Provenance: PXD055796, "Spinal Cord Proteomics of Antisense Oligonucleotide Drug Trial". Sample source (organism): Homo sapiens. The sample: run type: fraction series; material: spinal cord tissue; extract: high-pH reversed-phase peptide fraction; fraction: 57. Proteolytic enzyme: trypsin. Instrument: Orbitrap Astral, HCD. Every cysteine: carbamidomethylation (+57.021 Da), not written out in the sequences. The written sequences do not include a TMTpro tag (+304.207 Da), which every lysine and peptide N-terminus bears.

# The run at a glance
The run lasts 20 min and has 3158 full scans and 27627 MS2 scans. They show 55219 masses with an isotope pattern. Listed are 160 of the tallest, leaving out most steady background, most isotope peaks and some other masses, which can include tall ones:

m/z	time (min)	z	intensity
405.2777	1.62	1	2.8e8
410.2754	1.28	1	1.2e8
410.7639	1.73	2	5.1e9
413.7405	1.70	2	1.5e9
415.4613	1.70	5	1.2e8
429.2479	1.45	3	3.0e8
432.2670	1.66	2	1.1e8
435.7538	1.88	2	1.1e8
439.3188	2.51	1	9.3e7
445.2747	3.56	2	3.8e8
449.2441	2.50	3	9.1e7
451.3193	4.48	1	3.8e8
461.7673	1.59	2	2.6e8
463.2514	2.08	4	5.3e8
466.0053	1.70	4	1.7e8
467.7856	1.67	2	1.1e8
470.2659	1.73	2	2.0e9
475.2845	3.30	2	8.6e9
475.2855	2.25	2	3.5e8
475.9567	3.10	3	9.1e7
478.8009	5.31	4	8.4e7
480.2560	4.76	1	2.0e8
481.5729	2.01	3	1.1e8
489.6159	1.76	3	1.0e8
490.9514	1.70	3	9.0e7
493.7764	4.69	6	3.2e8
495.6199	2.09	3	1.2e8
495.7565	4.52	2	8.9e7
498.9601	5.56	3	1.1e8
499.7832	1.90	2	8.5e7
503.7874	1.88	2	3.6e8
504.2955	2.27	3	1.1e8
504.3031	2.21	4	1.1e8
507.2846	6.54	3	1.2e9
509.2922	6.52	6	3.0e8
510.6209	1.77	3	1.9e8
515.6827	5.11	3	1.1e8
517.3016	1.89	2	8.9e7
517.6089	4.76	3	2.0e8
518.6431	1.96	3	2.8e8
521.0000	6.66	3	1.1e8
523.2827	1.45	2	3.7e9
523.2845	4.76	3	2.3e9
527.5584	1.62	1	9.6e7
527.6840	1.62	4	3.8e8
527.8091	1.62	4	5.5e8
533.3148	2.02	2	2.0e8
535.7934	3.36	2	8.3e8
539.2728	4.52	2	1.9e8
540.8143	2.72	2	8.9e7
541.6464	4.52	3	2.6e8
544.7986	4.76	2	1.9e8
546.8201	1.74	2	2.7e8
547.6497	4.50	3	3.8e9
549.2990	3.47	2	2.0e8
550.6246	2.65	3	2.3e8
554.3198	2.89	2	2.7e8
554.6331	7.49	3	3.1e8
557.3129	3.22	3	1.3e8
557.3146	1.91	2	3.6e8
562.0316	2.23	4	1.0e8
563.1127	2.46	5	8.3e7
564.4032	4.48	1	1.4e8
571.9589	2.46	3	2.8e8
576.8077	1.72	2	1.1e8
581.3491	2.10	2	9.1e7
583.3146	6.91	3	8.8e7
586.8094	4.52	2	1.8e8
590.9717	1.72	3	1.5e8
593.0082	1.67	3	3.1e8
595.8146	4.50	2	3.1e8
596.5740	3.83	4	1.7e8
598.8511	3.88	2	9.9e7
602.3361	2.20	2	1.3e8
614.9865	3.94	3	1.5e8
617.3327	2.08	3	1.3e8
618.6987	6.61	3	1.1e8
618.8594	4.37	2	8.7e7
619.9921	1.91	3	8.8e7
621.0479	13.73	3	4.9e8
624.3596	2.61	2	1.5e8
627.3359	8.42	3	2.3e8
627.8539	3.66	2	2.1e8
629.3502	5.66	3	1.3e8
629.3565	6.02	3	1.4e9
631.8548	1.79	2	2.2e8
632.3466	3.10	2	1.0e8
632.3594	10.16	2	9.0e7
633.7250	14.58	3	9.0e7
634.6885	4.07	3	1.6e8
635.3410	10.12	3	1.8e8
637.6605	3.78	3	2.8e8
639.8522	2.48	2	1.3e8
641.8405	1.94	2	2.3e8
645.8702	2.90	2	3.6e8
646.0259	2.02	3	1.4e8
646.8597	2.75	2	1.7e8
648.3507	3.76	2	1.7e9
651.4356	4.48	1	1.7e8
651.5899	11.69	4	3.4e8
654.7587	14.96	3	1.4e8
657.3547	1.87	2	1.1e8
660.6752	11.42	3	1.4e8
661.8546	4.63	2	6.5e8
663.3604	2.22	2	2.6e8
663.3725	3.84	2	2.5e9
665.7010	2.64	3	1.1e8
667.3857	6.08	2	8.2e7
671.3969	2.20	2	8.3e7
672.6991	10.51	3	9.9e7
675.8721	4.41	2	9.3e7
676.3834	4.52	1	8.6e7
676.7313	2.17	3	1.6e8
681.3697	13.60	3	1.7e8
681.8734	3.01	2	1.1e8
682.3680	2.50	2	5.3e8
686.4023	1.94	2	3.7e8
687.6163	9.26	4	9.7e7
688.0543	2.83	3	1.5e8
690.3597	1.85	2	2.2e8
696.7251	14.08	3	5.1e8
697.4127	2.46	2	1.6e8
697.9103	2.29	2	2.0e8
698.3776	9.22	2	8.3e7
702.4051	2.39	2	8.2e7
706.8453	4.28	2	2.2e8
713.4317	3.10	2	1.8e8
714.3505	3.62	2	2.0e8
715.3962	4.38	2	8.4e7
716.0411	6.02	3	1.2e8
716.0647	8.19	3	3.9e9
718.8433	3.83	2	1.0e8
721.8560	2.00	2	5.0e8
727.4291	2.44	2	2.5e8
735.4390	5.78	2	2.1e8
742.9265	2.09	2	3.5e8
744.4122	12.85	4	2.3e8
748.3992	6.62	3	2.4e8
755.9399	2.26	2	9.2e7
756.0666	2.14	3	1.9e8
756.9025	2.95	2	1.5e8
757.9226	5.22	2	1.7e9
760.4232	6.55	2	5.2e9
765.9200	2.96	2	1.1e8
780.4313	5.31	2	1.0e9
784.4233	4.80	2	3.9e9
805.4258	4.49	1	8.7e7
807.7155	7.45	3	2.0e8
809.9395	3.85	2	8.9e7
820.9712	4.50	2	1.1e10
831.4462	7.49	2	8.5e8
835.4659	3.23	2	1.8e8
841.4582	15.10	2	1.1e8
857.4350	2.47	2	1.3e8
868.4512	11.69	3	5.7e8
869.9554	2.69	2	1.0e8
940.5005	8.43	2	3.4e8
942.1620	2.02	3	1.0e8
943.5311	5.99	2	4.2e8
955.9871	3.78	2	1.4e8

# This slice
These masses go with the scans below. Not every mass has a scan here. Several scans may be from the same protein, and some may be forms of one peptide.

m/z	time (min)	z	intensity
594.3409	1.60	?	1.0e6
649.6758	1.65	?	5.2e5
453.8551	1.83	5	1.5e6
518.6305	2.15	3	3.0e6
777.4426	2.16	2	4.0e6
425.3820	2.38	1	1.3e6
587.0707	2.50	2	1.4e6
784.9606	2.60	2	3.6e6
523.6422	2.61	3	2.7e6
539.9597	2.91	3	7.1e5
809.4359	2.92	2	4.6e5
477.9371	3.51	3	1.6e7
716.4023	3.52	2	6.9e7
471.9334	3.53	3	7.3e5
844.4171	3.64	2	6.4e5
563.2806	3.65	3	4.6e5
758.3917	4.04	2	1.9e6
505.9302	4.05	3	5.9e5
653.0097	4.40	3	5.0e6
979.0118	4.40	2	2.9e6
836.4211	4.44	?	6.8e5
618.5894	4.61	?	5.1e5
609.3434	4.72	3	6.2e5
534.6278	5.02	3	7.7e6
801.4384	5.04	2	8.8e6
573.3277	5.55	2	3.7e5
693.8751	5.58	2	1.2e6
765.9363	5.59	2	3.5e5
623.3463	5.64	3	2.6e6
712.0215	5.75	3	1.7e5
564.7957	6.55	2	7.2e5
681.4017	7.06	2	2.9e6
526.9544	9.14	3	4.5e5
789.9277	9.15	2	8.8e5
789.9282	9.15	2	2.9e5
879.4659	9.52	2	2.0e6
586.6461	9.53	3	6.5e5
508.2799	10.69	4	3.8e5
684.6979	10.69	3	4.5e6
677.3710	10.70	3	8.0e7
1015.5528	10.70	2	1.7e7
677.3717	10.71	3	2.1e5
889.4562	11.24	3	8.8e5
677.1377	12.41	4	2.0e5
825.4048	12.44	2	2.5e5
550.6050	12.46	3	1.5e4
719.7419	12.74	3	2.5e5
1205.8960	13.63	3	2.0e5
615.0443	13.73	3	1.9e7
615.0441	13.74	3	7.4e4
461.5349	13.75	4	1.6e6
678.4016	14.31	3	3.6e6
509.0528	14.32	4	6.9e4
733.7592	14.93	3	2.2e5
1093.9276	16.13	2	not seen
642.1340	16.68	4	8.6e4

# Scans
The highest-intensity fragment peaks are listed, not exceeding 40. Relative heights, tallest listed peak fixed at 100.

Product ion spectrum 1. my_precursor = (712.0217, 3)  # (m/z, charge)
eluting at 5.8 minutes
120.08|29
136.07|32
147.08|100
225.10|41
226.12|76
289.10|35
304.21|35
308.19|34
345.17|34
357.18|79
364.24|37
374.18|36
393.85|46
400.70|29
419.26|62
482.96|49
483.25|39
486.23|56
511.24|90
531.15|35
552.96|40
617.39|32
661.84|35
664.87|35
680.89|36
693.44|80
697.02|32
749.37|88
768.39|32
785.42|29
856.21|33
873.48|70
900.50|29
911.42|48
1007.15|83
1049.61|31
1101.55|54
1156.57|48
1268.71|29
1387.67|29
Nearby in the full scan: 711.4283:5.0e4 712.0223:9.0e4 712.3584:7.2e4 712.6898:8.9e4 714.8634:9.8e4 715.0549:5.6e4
Annotation:
ion	m/z
y1	147.08
y4	486.23
b1	419.26
b4	749.37
ID: NTNDANSCQIIIPQNQ (prob. 0.50)
Source protein: Rab GDP dissociation inhibitor alpha (GDI1, P31150) (or a close relative), if the peptide is right

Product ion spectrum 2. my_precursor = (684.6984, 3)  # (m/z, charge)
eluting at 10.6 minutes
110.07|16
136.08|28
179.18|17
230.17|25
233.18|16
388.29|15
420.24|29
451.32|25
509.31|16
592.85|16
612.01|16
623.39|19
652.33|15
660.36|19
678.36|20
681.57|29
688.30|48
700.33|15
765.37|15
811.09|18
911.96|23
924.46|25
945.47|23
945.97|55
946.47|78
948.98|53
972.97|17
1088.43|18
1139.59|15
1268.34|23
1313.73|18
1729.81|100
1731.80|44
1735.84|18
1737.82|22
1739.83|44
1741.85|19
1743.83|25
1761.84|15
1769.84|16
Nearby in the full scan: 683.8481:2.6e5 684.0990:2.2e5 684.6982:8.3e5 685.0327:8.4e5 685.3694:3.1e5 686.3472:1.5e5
Annotation:
ion	m/z
y1	451.32
y8	1313.73
b1	420.24
b3	652.33
ID: DMTSEQLDEILK and a sodium ion in place of a proton (+21.982 Da), position not fixed by the fragments (prob. 0.40)
Source protein: Sodium/potassium-transporting ATPase subunit alpha-2 (ATP1A2, P50993), if the peptide is right

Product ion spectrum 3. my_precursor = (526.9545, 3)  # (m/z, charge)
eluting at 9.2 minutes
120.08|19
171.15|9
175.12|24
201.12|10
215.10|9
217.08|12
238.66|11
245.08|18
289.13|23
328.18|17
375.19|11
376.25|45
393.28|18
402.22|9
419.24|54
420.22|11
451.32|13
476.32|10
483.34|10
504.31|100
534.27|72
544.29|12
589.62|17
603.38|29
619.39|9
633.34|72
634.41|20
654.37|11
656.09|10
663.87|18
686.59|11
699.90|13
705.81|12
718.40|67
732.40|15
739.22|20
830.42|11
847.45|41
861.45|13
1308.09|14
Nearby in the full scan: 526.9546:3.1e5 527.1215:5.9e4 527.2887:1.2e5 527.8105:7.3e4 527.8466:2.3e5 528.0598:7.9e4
Annotation:
ion	m/z
y1	175.12
y3	419.24
y4	534.27
y5	633.34
y6	732.40
y7	861.45
b1	376.25
b2	504.31
b3	603.38
b4	718.40
b5	847.45
y2-NH3	289.13
y3-NH3	402.22
b5-NH3	830.42
a2	476.32
internal VD	215.10
internal DE-CO	217.08
internal DE	245.08
internal EVV	328.18
ID: AQVDEVVDIMR (prob. 0.99)
Source protein: Vesicle-associated membrane protein 2 (VAMP2, P63027)

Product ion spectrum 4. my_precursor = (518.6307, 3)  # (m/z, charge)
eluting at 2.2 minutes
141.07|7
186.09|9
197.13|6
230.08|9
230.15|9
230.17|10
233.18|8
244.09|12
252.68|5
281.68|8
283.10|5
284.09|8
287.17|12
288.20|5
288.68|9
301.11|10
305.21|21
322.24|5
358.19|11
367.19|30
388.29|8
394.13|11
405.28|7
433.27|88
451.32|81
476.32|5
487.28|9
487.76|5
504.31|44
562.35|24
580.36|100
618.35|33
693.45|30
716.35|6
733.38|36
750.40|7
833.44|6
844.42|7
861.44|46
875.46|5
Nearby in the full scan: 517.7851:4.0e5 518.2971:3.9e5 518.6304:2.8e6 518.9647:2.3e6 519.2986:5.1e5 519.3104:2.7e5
Annotation:
ion	m/z
y1	451.32
y2	580.36
y3	693.45
b1	433.27
b2	504.31
b3	618.35
b4	733.38
b5	861.44
y2-H2O	562.35
y2-H2O²⁺	281.68
b2-NH3	487.28
b4-NH3	716.35
b5-NH3	844.42
a1	405.28
a5	833.44
internal AN	186.09
internal ND	230.08
internal DQ	244.09
internal AND	301.11
cleaved tag	305.21
ID: QANDQLEK (prob. 0.99)
Source protein: Rab GTPase-binding effector protein 1 (RABEP1, Q15276)

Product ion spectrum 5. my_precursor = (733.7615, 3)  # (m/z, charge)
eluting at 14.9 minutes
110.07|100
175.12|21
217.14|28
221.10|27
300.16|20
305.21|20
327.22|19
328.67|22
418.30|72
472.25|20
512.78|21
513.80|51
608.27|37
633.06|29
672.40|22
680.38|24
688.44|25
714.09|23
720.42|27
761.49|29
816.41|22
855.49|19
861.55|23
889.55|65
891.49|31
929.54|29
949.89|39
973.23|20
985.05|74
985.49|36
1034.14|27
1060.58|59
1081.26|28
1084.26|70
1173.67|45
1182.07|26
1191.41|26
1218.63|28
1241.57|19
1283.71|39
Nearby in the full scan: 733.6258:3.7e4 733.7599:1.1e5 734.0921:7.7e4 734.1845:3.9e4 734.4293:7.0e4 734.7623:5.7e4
Annotation:
ion	m/z
y1	175.12
y6	672.40
y9	929.54
y10	1060.58
y11	1173.67
y16²⁺	891.49
b1	418.30
b4	761.49
b5	889.55
b6²⁺	513.80
y3-H2O	327.22
b10-NH3²⁺	720.42
a5	861.55
internal VEA	300.16
internal PFVQ	472.25
immonium H	110.07
cleaved tag	305.21
ID: IPFVQHLMSVAVVEAVR (prob. 0.99)
Source protein: Biotin--protein ligase (HLCS, P50747)

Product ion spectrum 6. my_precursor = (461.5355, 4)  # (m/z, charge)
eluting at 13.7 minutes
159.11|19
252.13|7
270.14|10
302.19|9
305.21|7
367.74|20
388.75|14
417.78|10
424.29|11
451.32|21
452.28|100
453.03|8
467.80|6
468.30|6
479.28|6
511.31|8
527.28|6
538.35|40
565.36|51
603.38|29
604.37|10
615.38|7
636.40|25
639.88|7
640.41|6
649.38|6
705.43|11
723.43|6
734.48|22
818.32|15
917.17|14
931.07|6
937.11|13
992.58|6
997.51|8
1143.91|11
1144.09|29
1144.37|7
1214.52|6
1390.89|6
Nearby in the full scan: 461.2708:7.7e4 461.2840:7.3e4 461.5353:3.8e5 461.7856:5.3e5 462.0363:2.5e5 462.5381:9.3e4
Annotation:
ion	m/z
y1	451.32
y2	538.35
y4	734.48
y4²⁺	367.74
y6²⁺	467.80
y7²⁺	511.31
y9²⁺	604.37
y10²⁺	639.88
b1	452.28
b2	565.36
b3	636.40
b4	723.43
y3-H2O	603.38
y3-H2O²⁺	302.19
b4-H2O	705.43
b7-H2O	992.58
a1	424.29
cleaved tag	305.21
y6²⁺ 13C	468.30
ID: FLASVSTVLT(-18.01)SK (prob. 0.90)
Source protein: Hemoglobin subunit alpha (HBA1, P69905) (or a close relative)

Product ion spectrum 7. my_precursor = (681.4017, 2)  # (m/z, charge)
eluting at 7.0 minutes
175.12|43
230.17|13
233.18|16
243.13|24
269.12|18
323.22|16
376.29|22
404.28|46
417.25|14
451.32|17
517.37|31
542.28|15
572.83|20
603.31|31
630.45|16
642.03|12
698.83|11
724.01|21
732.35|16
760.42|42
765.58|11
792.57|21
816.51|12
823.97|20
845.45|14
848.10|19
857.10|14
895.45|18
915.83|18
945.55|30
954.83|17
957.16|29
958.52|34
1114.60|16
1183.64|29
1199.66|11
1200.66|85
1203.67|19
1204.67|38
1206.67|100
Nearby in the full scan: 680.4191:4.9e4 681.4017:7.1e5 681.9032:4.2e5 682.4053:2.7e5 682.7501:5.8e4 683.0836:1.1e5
Annotation:
ion	m/z
y1	175.12
y3	417.25
y5	603.31
y6	732.35
y7	845.45
y8	958.52
b1	404.28
b2	517.37
b3	630.45
b5	816.51
b6	945.55
a1	376.29
ID: VILEGELER (prob. 0.99)
Source protein: Tropomyosin alpha-4 chain (TPM4, P67936) (or a close relative)

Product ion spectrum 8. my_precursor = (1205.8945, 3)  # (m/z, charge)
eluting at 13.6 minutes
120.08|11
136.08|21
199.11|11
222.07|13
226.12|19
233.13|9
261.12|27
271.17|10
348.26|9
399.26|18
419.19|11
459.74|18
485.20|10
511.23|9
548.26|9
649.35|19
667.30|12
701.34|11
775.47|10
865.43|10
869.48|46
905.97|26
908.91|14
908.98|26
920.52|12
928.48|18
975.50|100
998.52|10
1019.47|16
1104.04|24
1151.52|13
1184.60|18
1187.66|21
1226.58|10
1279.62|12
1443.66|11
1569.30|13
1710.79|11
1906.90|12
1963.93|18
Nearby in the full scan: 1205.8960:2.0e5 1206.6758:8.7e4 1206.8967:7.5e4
Annotation:
ion	m/z
y8	869.48
y9	998.52
y10	1184.60
b4	649.35
b11-H2O	1443.66
b16-H2O	1906.90
a1	348.26
internal SFSY	485.20
immonium F	120.08
immonium Y	136.08
ID: AESGTQGYESFSYGGVDPYMWEPQELGAVR at M+1 (prob. 0.60)
Source protein: Rabenosyn-5 (RBSN, Q9H1K0), if the peptide is right

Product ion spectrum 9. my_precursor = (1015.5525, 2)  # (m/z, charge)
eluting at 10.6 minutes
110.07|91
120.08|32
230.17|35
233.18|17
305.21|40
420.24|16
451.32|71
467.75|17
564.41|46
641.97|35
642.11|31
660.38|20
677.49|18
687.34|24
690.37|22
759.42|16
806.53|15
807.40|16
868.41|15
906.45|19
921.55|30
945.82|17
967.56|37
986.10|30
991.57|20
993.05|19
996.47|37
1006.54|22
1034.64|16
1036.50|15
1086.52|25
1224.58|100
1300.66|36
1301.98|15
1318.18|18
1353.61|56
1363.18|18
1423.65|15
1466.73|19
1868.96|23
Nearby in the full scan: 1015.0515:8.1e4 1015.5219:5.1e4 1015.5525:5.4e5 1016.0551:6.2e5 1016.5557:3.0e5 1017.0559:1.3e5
Annotation:
ion	m/z
y1	451.32
y2	564.41
y3	677.49
y4	806.53
y5	921.55
y6	1034.64
b1	420.24
b5	868.41
b6	996.47
b8	1224.58
b9	1353.61
b10	1466.73
p-H2O²⁺	1006.54
cleaved tag	305.21
ID: DMTSEQLDEILK (prob. 0.99)
Source protein: Sodium/potassium-transporting ATPase subunit alpha-2 (ATP1A2, P50993)

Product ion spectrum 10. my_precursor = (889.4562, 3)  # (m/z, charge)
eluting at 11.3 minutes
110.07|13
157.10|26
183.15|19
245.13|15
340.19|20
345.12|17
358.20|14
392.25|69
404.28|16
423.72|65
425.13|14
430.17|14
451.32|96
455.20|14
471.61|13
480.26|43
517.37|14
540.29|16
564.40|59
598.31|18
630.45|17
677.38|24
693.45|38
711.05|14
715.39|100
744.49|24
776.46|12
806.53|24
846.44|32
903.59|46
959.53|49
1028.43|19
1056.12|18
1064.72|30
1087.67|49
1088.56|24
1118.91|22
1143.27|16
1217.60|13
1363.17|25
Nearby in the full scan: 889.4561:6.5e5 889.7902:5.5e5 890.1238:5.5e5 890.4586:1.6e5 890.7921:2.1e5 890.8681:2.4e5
Annotation:
ion	m/z
y1	451.32
y2	564.40
y3	693.45
y4	806.53
y5	903.59
y7	1087.67
b1	392.25
b4	715.39
b5	846.44
b6	959.53
b7	1088.56
b8	1217.60
internal PLE	340.19
internal CPS	345.12
internal PPEM	455.20
ID: SPPEMLEESDCPSPLELK (prob. 0.99)
Source protein: Dual specificity calcium/calmodulin-dependent 3',5'-cyclic nucleotide phosphodiesterase 1B (PDE1B, Q01064)

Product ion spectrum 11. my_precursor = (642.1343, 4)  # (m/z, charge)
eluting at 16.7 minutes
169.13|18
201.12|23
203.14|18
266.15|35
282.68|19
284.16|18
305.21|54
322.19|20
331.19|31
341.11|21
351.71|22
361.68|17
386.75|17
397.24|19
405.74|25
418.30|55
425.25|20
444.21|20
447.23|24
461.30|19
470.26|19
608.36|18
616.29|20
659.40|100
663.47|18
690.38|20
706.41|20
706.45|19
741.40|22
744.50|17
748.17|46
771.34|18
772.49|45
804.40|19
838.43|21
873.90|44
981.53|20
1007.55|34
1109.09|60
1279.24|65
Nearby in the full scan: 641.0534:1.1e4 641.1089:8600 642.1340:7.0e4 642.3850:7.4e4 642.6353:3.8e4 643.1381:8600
Annotation:
ion	m/z
b1	418.30
b4	659.40
b5	772.49
cleaved tag	305.21
ID: LPSGLPVSLLTLYLDNNK (prob. 0.60)
Source protein: Lumican (LUM, P51884), if the peptide is right

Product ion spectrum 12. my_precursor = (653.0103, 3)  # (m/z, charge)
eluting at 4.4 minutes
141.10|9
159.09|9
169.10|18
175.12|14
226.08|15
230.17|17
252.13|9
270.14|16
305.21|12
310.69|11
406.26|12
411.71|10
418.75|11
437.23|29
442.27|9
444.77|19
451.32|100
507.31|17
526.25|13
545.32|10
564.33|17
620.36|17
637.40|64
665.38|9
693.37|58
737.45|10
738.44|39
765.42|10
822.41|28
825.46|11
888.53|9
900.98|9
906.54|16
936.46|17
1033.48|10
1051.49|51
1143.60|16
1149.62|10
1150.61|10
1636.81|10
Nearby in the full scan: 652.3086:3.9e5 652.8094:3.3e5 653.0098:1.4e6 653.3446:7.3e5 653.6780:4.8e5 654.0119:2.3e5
Annotation:
ion	m/z
y1	451.32
y2	637.40
y3	738.44
y5	906.54
b1	406.26
b2	507.31
b3	564.33
b4	693.37
b5	822.41
b6	936.46
y2-NH3²⁺	310.69
y5-H2O	888.53
y5-H2O²⁺	444.77
b7-H2O	1033.48
a4	665.38
internal PA-CO	141.10
internal PA	169.10
internal PAT-H2O	252.13
internal PAT	270.14
immonium W	159.09
cleaved tag	305.21
ID: TTGEENDPATWK (prob. 0.99)
Source protein: Isoform 6 of Dynamin-1-like protein (DNM1L, O00429-6)

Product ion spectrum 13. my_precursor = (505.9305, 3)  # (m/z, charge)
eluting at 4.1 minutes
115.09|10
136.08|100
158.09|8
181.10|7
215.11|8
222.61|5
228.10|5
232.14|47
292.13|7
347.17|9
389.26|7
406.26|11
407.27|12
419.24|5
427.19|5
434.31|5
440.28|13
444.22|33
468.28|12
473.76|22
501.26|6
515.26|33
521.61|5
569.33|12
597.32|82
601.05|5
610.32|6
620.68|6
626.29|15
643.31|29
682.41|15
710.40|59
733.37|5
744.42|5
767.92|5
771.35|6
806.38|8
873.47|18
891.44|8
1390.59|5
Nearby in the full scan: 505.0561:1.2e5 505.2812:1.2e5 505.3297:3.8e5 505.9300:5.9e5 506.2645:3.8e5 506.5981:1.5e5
Annotation:
ion	m/z
y2	232.14
y3	347.17
y4	444.22
y4²⁺	222.61
y5	515.26
y6	643.31
y7	806.38
b1	468.28
b2	597.32
b3	710.40
b4	873.47
y1-NH3	158.09
y2-NH3	215.11
y4-NH3	427.19
y6-NH3	626.29
a1	440.28
a2	569.33
a3	682.41
immonium Y	136.08
ID: YEIYQAPDGR (prob. 0.99)
Source protein: Glutamate receptor ionotropic, delta-1 (GRID1, Q9ULK0)

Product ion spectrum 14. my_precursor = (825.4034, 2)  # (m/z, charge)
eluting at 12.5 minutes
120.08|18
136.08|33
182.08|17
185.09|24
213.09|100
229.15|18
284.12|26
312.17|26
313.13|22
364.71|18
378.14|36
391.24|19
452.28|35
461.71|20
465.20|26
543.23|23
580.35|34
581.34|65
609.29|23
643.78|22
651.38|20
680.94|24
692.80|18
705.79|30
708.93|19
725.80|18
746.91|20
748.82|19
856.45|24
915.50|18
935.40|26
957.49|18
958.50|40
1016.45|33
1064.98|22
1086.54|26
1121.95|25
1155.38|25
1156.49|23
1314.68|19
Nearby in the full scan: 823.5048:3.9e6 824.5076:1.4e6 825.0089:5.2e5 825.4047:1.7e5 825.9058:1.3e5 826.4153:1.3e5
Annotation:
ion	m/z
y1	182.08
y4	465.20
b1	452.28
b2	580.35
b4	856.45
b5	957.49
b6	1086.54
internal PDA	284.12
immonium F	120.08
immonium Y	136.08
ID: FQFETEVPDAY (prob. 0.99)
Source protein: NEDD8-conjugating enzyme UBE2F (UBE2F, Q969M7)

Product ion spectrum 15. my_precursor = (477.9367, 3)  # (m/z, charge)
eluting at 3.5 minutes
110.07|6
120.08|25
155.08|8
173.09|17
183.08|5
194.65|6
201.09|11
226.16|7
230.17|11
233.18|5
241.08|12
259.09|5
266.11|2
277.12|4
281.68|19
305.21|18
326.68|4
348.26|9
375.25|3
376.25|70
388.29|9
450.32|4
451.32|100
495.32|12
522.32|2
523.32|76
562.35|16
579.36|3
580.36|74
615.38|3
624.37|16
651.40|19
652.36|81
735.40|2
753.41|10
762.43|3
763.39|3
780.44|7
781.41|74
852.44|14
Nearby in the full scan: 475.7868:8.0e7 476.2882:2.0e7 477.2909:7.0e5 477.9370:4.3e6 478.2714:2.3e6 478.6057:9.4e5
Annotation:
ion	m/z
y1	451.32
y1²⁺	226.16
y2	580.36
y3	651.40
y4	780.44
b1	376.25
b2	523.32
b3	652.36
b4	781.41
b5	852.44
y2-H2O	562.35
y2-H2O²⁺	281.68
y4-H2O	762.43
b4-H2O	763.39
a1	348.26
a2	495.32
a3	624.37
a4	753.41
internal EA-CO	173.09
internal EA-H2O	183.08
internal EA	201.09
internal EE-H2O	241.08
internal EE	259.09
internal FE	277.12
immonium F	120.08
cleaved tag	305.21
ID: AFEEAEK (prob. 0.99)
Source protein: Transitional endoplasmic reticulum ATPase (VCP, P55072)

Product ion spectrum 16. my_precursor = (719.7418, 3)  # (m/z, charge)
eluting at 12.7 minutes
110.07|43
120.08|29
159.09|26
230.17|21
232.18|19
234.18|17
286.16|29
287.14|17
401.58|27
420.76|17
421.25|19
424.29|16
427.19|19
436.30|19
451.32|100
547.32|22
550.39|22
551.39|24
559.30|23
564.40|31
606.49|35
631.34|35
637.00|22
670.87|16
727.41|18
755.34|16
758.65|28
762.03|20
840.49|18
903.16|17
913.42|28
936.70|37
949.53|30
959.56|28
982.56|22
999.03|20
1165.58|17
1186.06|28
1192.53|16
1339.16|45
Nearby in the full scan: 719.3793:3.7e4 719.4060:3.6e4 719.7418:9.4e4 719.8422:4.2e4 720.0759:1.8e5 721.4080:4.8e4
Annotation:
ion	m/z
y1	451.32
y2	550.39
b3	727.41
b4	840.49
b6	982.56
a1	424.29
immonium H	110.07
immonium F	120.08
immonium W	159.09
ID: FFQLAAQWSSHVK (prob. 0.90)
Source protein: Phosphofurin acidic cluster sorting protein 2 (PACS2, Q86VP3)

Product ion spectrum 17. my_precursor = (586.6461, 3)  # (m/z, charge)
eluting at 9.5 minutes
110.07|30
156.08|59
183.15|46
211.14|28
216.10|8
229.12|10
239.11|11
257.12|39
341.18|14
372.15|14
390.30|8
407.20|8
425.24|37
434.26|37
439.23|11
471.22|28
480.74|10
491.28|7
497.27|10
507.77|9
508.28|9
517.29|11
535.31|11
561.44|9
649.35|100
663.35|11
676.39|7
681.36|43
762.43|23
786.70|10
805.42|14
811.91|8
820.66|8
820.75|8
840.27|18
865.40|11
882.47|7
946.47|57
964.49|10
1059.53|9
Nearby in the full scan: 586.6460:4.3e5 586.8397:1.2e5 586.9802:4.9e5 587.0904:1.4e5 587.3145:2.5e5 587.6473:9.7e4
Annotation:
ion	m/z
y1	156.08
y2	257.12
y3	372.15
y4	471.22
y6	681.36
y6²⁺	341.18
b1	434.26
b2	535.31
b3	649.35
b4	762.43
b6	964.49
y2-H2O	239.11
y6-H2O	663.35
b2-H2O	517.29
b6-H2O	946.47
internal LP-CO	183.15
internal LP	211.14
internal TN	216.10
internal LD	229.12
internal PLVD	425.24
immonium H	110.07
ID: ETNLDSLPLVDTH (prob. 0.99)
Source protein: Vimentin (VIM, P08670)

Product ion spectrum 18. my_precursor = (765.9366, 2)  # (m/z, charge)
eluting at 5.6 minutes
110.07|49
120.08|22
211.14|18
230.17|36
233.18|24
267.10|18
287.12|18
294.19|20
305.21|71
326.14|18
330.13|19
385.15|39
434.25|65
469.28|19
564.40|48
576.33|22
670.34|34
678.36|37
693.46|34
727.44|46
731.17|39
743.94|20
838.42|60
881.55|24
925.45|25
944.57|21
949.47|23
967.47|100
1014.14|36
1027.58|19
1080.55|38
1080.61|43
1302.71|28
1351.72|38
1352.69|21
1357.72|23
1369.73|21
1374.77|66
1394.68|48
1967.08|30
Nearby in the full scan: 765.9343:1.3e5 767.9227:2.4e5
Annotation:
ion	m/z
y2	564.40
b1	434.25
b4	838.42
b5	967.47
b6	1080.55
immonium F	120.08
cleaved tag	305.21
ID: EQFEELK (prob. 0.45); EQFEEIK (prob. 0.45)
Mass alone cannot separate the I and L versions.
Source protein: Rabenosyn-5 (RBSN, Q9H1K0) (or a close relative)

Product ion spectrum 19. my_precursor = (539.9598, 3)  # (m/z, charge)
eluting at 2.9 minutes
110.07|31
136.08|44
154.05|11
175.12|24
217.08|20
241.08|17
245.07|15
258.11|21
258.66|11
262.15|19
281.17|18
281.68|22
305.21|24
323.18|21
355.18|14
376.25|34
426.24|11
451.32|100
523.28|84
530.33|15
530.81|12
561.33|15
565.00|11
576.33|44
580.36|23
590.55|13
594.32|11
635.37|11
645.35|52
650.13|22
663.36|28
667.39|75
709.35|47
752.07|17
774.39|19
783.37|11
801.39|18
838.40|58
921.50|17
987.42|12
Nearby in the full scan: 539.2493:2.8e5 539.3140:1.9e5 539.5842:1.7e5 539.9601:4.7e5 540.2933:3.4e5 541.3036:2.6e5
Annotation:
ion	m/z
y1	451.32
y2	580.36
y3	667.39
b1	376.25
b2	523.28
b3	594.32
b4	709.35
b5	838.40
y2-H2O²⁺	281.68
b3-CH4SO	530.33
b4-CH4SO	645.35
b5-CH4SO	774.39
internal SE	217.08
internal DE	245.07
cleaved tag	305.21
ID: AM(+15.99)ADELSEK (prob. 0.99)
Source protein: Caveolin-1 (CAV1, Q03135)

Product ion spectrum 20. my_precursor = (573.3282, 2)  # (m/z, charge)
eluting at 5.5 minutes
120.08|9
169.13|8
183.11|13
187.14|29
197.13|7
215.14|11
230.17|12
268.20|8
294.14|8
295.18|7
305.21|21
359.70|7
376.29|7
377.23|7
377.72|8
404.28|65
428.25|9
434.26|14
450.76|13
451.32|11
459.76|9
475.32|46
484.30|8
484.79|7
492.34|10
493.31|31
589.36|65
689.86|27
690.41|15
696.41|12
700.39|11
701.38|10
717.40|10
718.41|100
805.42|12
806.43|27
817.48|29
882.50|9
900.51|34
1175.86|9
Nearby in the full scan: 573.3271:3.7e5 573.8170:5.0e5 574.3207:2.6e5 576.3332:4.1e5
Annotation:
ion	m/z
y4	428.25
b1	404.28
b2	475.32
b3	589.36
b4	718.41
b5	817.48
b6	900.51
b4-H2O	700.39
b4-NH3	701.38
b6-H2O	882.50
a1	376.29
a4	690.41
internal T(-18.01)L-CO	169.13
internal VT(-18.01)	183.11
internal T(-18.01)L	197.13
cleaved tag	305.21
ID: VANEVT(-18.01)LN (prob. 0.90)
Source protein: Lumican (LUM, P51884)

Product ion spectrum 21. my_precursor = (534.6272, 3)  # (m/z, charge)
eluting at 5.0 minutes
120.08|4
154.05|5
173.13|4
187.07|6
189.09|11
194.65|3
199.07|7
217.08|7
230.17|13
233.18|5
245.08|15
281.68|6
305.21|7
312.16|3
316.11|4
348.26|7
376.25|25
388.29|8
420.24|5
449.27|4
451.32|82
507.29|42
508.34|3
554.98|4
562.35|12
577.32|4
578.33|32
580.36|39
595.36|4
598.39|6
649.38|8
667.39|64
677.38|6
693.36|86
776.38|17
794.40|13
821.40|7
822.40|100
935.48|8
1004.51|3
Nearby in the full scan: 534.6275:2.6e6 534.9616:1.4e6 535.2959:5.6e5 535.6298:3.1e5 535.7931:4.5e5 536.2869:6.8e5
Against scan 19, the neutral mass is about 16.00 Da lighter. Shared peaks include that scan's b1, y1, y2 and y3. Moved by the same mass: scan 19's b2 to 507.29, b3 to 578.33, b4 to 693.36, b5 to 822.40.
Annotation:
ion	m/z
y1	451.32
y2	580.36
y3	667.39
b1	376.25
b2	507.29
b3	578.33
b4	693.36
b5	822.40
b6	935.48
y2-H2O	562.35
y2-H2O²⁺	281.68
y3-H2O	649.38
b7-H2O	1004.51
a1	348.26
a5	794.40
internal AD	187.07
internal SE-CO	189.09
internal SE-H2O	199.07
internal SE	217.08
internal DE	245.08
internal ADE	316.11
cleaved tag	305.21
ID: AMADELSEK (prob. 0.99)
Source protein: Caveolin-1 (CAV1, Q03135)

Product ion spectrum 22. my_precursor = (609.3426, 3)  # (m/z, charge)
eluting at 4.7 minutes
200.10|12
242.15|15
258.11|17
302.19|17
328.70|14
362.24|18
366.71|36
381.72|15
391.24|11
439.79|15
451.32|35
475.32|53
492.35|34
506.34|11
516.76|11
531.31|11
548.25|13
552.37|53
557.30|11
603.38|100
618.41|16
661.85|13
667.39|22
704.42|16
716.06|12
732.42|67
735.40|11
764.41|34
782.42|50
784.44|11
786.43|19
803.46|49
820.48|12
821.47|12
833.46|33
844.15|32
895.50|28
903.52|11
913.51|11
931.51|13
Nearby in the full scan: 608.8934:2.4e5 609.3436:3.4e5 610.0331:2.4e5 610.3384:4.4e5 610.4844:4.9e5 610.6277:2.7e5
Annotation:
ion	m/z
y1	451.32
y2	552.37
y3	667.39
y4	782.42
y5	895.50
b1	362.24
b2	475.32
b3	603.38
b4	732.42
b5	803.46
b6	931.51
y4-H2O	764.41
b5-NH3	786.43
b6-H2O	913.51
a4	704.42
a6	903.52
internal AQ	200.10
internal LQ	242.15
internal QE	258.11
ID: GLQEAQLDDTK (prob. 0.99)
Source protein: FYVE and coiled-coil domain-containing protein 1 (FYCO1, Q9BQS8)

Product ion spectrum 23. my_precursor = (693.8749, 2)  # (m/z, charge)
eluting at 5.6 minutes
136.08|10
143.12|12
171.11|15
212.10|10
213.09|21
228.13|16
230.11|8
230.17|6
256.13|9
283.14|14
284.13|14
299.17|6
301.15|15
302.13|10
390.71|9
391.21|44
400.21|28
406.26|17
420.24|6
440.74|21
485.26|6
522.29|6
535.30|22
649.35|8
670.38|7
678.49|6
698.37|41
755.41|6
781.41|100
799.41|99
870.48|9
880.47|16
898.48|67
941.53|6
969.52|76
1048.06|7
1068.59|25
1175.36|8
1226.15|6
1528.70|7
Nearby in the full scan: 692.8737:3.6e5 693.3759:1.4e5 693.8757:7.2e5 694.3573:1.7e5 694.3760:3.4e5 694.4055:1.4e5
Annotation:
ion	m/z
b1	406.26
b2	535.30
b3	698.37
b4	799.41
b5	898.48
b6	969.52
b7	1068.59
y3-H2O	301.15
y3-NH3	302.13
b4-H2O	781.41
b5-H2O	880.47
a3	670.38
a5	870.48
internal VA-CO	143.12
internal VA	171.11
internal QT-H2O	212.10
internal VQ	228.13
internal QT	230.11
internal AVQ	299.17
immonium Y	136.08
ID: TEYTVAVQTA (prob. 0.99)
Source protein: Phytanoyl-CoA hydroxylase-interacting protein-like (PHYHIPL, Q96FC7)

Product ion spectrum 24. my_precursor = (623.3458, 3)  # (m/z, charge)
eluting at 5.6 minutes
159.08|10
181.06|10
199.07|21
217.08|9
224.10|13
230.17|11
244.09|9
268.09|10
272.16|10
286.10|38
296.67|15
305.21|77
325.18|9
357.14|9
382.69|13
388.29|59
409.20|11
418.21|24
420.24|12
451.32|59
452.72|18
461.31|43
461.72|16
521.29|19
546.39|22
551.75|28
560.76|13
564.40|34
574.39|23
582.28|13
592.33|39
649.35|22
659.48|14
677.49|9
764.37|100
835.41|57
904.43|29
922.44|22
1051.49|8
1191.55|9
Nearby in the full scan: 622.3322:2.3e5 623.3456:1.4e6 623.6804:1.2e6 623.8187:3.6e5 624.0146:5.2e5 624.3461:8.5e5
Annotation:
ion	m/z
y1	451.32
y2	564.40
y3	677.49
b1	420.24
b2	521.29
b3	592.33
b4	649.35
b5	764.37
b6	835.41
b7	922.44
b8	1051.49
b10	1191.55
y2-H2O	546.39
y3-H2O	659.48
b7-H2O	904.43
internal AS	159.08
internal ES(-18.01)-H2O	181.06
internal ES(-18.01)	199.07
internal SE	217.08
internal AGD	244.09
internal SES(-18.01)-H2O	268.09
internal SES(-18.01)	286.10
internal ASES(-18.01)	357.14
cleaved tag	305.21
ID: DTAGDASES(-18.01)ALLK (prob. 0.70); DTAGDASE(-18.01)SALLK (prob. 0.15)
Same sequence; the site is what is uncertain.
Source protein: Sodium/potassium-transporting ATPase subunit alpha-2 (ATP1A2, P50993)

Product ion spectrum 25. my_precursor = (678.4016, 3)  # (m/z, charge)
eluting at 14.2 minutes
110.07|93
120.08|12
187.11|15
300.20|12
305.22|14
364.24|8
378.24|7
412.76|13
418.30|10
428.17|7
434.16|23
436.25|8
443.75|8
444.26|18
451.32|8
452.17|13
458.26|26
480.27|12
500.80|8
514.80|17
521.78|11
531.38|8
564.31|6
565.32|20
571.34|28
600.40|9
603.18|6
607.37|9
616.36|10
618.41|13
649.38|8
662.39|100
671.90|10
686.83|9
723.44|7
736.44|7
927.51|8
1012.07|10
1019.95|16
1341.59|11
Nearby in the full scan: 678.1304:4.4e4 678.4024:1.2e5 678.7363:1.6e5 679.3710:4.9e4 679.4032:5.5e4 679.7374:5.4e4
Annotation:
ion	m/z
y2	187.11
y3	300.20
b1	418.30
b2	531.38
b3	618.41
b4²⁺	378.24
b5²⁺	458.26
b6²⁺	514.80
b7²⁺	571.34
b3-H2O	600.40
b9-H2O²⁺	662.39
immonium H	110.07
cleaved tag	305.22
ID: LLSHCLLVTLAAHLPA (prob. 0.99)
Source protein: Hemoglobin subunit alpha (HBA1, P69905) (or a close relative)

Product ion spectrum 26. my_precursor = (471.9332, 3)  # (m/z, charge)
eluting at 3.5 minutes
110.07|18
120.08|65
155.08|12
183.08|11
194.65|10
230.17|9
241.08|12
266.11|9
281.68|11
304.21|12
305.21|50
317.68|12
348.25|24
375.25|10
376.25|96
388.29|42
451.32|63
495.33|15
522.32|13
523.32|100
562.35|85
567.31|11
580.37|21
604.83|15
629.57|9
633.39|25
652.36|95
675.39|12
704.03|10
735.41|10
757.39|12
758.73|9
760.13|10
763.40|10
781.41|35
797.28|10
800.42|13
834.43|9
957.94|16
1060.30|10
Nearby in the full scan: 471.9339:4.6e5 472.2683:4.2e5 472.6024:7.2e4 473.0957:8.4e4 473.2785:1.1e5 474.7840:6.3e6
Relative to scan 15, this peptide measures about 18.01 Da lighter. Recurring here: scan 15's b1, b2, b3, b4 and y1. Moved by the same mass: scan 15's y2 to 562.35, y3 to 633.39.
Annotation:
ion	m/z
y1	451.32
y2	562.35
y2²⁺	281.68
y3	633.39
b1	376.25
b2	523.32
b3	652.36
b4	781.41
b4-H2O	763.40
b5-H2O	834.43
a1	348.25
a2	495.33
internal AE(-18.01)-CO	155.08
internal AE(-18.01)	183.08
immonium F	120.08
cleaved tag	305.21
ID: AFEEAE(-18.01)K (prob. 0.55); AFEE(-18.01)AEK (prob. 0.10)
Same sequence; the site is what is uncertain.
Source protein: Transitional endoplasmic reticulum ATPase (VCP, P55072), if the peptide is right

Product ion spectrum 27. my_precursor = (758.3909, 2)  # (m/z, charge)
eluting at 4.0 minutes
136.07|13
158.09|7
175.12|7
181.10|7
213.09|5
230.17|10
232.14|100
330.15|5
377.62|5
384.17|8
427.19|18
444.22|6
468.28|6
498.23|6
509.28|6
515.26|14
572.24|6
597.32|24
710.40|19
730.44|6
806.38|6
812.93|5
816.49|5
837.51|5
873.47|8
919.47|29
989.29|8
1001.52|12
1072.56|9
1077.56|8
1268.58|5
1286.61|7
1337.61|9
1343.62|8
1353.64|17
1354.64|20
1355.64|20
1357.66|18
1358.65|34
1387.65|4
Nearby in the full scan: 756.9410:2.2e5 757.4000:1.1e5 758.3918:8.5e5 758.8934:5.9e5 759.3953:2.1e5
The same neutral mass as scan 13, at another charge and at about the same time. Recurring here: scan 13's b1, b2, b3, b4, y2, y4, y5 and y7.
Annotation:
ion	m/z
y1	175.12
y2	232.14
y4	444.22
y5	515.26
y7	806.38
y8	919.47
b1	468.28
b2	597.32
b3	710.40
b4	873.47
b5	1001.52
b6	1072.56
y1-NH3	158.09
y3-NH3	330.15
y4-NH3	427.19
y5-NH3	498.23
internal PD	213.09
immonium Y	136.07
ID: YEIYQAPDGR (prob. 0.99)
Source protein: Glutamate receptor ionotropic, delta-1 (GRID1, Q9ULK0)

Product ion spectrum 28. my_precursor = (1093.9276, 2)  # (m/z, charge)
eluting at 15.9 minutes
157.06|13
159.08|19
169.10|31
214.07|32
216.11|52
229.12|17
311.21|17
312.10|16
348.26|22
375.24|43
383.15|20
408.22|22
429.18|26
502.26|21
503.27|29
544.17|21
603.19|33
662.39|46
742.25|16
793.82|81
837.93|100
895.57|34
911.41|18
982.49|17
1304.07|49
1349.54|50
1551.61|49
Annotation: nothing assigned
ID: unassigned

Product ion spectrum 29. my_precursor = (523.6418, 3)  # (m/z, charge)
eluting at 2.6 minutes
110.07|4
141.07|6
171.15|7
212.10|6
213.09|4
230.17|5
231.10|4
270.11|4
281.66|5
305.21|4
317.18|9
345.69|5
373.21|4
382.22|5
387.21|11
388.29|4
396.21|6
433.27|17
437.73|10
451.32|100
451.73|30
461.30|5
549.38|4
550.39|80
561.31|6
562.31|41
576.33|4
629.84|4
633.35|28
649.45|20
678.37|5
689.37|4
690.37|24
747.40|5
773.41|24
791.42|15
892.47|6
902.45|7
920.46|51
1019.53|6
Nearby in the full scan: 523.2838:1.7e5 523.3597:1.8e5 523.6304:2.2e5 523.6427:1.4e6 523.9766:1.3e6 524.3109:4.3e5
Annotation:
ion	m/z
y1	451.32
y2	550.39
y3	649.45
b1	433.27
b2	562.31
b3	633.35
b4	690.37
b5	791.42
b6	920.46
b7	1019.53
b5-H2O	773.41
b6-H2O	902.45
a6	892.47
internal TE-H2O	213.09
internal TE	231.10
cleaved tag	305.21
ID: QEAGTEVVK (prob. 0.99)
Source protein: Malate dehydrogenase, mitochondrial (MDH2, P40926)

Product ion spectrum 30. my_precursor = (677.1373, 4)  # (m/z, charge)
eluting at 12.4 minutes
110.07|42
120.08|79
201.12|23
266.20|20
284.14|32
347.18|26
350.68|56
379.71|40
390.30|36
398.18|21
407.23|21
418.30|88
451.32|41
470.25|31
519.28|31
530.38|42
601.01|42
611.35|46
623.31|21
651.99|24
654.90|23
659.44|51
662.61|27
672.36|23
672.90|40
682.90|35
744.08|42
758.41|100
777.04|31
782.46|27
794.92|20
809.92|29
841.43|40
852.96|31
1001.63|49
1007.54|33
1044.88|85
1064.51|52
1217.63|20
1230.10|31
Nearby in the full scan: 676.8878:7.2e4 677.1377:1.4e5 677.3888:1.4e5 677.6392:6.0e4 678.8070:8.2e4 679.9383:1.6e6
Annotation:
ion	m/z
y1	451.32
y2	611.35
y3	758.41
y3²⁺	379.71
b1	418.30
b3	659.44
b7	1001.63
b12²⁺	782.46
y10-H2O²⁺	794.92
a1	390.30
immonium H	110.07
immonium F	120.08
ID: ILQATGLPQHLSHFVFCK at M+1 (prob. 0.90)
Source protein: Kinesin-like protein KIF13B (KIF13B, Q9NQT8)

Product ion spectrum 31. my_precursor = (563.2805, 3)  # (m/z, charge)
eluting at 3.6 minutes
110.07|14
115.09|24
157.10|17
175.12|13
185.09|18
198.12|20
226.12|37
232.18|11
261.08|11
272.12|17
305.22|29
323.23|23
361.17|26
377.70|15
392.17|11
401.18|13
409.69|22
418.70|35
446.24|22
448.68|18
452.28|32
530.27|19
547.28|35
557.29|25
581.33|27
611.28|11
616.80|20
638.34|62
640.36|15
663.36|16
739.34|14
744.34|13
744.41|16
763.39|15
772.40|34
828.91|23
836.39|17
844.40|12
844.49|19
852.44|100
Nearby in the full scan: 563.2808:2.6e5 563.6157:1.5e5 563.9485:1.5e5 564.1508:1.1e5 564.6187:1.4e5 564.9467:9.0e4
Annotation:
ion	m/z
y1	175.12
y5	611.28
y6	739.34
y7	836.39
y7²⁺	418.70
b1	452.28
b2	581.33
b3	638.34
b5	852.44
y4-CH4SO	446.24
y5-CH4SO	547.28
y6-H2O²⁺	361.17
y7-CH4SO	772.40
y7-H2O²⁺	409.69
p-H2O³⁺	557.29
internal GV	157.10
internal PQ-CO	198.12
internal PQ	226.12
internal GVD	272.12
cleaved tag	305.22
ID: FEGVDPQTTSM(+15.99)R (prob. 0.99)
Source protein: Rab GDP dissociation inhibitor alpha (GDI1, P31150)

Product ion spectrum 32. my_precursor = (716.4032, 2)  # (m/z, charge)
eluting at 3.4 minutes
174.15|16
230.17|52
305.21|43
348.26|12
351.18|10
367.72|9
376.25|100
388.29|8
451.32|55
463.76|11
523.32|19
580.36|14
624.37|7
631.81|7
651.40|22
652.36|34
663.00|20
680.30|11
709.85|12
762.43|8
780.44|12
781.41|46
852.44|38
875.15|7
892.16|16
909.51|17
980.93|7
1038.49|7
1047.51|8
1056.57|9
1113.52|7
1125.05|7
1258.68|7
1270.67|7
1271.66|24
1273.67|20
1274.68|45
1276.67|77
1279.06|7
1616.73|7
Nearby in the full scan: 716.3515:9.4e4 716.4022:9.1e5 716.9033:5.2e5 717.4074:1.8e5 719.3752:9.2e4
The same neutral mass as scan 15, in a different charge state and at about the same time. Recurring here: that scan's b2, b3, b4, b5, y1, y2, y3 and y4.
Annotation:
ion	m/z
y1	451.32
y2	580.36
y3	651.40
y4	780.44
y6	1056.57
b1	376.25
b2	523.32
b3	652.36
b4	781.41
b5	852.44
y4-H2O	762.43
a1	348.26
a3	624.37
cleaved tag	305.21
ID: AFEEAEK (prob. 0.99)
Source protein: Transitional endoplasmic reticulum ATPase (VCP, P55072)

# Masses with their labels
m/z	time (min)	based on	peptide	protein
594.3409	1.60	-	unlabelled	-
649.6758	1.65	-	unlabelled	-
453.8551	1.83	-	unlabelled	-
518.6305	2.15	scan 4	QANDQLEK	RABEP1
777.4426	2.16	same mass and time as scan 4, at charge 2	QANDQLEK	RABEP1
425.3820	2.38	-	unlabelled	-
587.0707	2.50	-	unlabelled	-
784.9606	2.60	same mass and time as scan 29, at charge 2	QEAGTEVVK	MDH2
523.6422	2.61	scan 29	QEAGTEVVK	MDH2
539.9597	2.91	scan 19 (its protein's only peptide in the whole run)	AM(+15.99)ADELSEK	CAV1 (rests on one peptide)
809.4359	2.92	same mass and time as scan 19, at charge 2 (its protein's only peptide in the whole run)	AM(+15.99)ADELSEK	CAV1 (rests on one peptide)
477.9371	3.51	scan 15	AFEEAEK	VCP
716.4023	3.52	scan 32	AFEEAEK	VCP
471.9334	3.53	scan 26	AFEEAE(-18.01)K (uncertain)	VCP, if the peptide is right
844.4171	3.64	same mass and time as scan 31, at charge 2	FEGVDPQTTSM(+15.99)R	GDI1
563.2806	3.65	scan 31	FEGVDPQTTSM(+15.99)R	GDI1
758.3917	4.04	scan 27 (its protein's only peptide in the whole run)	YEIYQAPDGR	GRID1 (rests on one peptide)
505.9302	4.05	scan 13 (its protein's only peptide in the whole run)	YEIYQAPDGR	GRID1 (rests on one peptide)
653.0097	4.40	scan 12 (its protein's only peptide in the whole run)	TTGEENDPATWK	DNM1L (rests on one peptide)
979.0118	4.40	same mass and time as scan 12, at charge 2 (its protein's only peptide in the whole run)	TTGEENDPATWK	DNM1L (rests on one peptide)
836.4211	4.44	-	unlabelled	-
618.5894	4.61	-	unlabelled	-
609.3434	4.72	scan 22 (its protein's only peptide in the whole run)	GLQEAQLDDTK	FYCO1 (rests on one peptide)
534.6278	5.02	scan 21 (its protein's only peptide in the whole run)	AMADELSEK	CAV1 (rests on one peptide)
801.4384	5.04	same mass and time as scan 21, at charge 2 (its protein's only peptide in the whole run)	AMADELSEK	CAV1 (rests on one peptide)
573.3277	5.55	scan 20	VANEVT(-18.01)LN	LUM
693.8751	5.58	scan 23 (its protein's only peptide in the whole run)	TEYTVAVQTA	PHYHIPL (rests on one peptide)
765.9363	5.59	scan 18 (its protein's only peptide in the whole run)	EQFEELK (I or L uncertain)	RBSN (or a close relative) (rests on one peptide)
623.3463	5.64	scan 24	DTAGDASES(-18.01)ALLK (site uncertain)	ATP1A2
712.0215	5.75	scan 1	NTNDANSCQIIIPQNQ (uncertain)	GDI1 (or a close relative), if the peptide is right
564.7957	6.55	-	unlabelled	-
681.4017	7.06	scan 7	VILEGELER	TPM4 (or a close relative)
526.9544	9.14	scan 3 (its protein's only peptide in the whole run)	AQVDEVVDIMR	VAMP2 (rests on one peptide)
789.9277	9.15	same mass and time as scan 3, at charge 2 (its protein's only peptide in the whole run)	AQVDEVVDIMR	VAMP2 (rests on one peptide)
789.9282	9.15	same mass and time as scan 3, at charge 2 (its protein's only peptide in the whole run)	AQVDEVVDIMR	VAMP2 (rests on one peptide)
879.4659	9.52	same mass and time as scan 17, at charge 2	ETNLDSLPLVDTH	VIM
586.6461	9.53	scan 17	ETNLDSLPLVDTH	VIM
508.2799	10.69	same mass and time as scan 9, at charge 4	DMTSEQLDEILK	ATP1A2
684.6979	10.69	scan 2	DMTSEQLDEILK + a sodium ion in place of a proton (+21.982 Da) (site open) (only a guess)	ATP1A2, if the peptide is right
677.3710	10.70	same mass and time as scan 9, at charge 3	DMTSEQLDEILK	ATP1A2
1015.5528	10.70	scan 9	DMTSEQLDEILK	ATP1A2
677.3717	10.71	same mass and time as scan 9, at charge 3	DMTSEQLDEILK	ATP1A2
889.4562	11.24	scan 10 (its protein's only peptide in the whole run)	SPPEMLEESDCPSPLELK	PDE1B (rests on one peptide)
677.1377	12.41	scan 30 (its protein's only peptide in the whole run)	ILQATGLPQHLSHFVFCK at M+1	KIF13B (rests on one peptide)
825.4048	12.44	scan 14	FQFETEVPDAY	UBE2F
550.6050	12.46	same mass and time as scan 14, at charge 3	FQFETEVPDAY	UBE2F
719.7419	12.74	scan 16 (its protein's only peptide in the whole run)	FFQLAAQWSSHVK	PACS2 (rests on one peptide)
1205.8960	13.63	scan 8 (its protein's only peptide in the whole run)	AESGTQGYESFSYGGVDPYMWEPQELGAVR at M+1 (uncertain)	RBSN, if the peptide is right (rests on one peptide)
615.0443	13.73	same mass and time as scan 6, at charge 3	FLASVSTVLT(-18.01)SK	HBA1 (or a close relative)
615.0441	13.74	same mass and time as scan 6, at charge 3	FLASVSTVLT(-18.01)SK	HBA1 (or a close relative)
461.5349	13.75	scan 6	FLASVSTVLT(-18.01)SK	HBA1 (or a close relative)
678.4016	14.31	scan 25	LLSHCLLVTLAAHLPA	HBA1 (or a close relative)
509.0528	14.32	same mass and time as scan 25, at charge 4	LLSHCLLVTLAAHLPA	HBA1 (or a close relative)
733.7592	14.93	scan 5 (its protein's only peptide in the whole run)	IPFVQHLMSVAVVEAVR	HLCS (rests on one peptide)
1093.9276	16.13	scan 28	unlabelled	-
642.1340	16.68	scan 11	LPSGLPVSLLTLYLDNNK (uncertain)	LUM, if the peptide is right

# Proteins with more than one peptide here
- Scans 6 and 25: 2 peptides of Hemoglobin subunit alpha (HBA1, P69905). These scans cover residues 101-116 and 129-140 of its 142 residues.
- Scans 9 and 24: 2 peptides of Sodium/potassium-transporting ATPase subunit alpha-2 (ATP1A2, P50993). These scans cover residues 444-456 and 669-680 of its 1020 residues. Scan 2 may belong here too.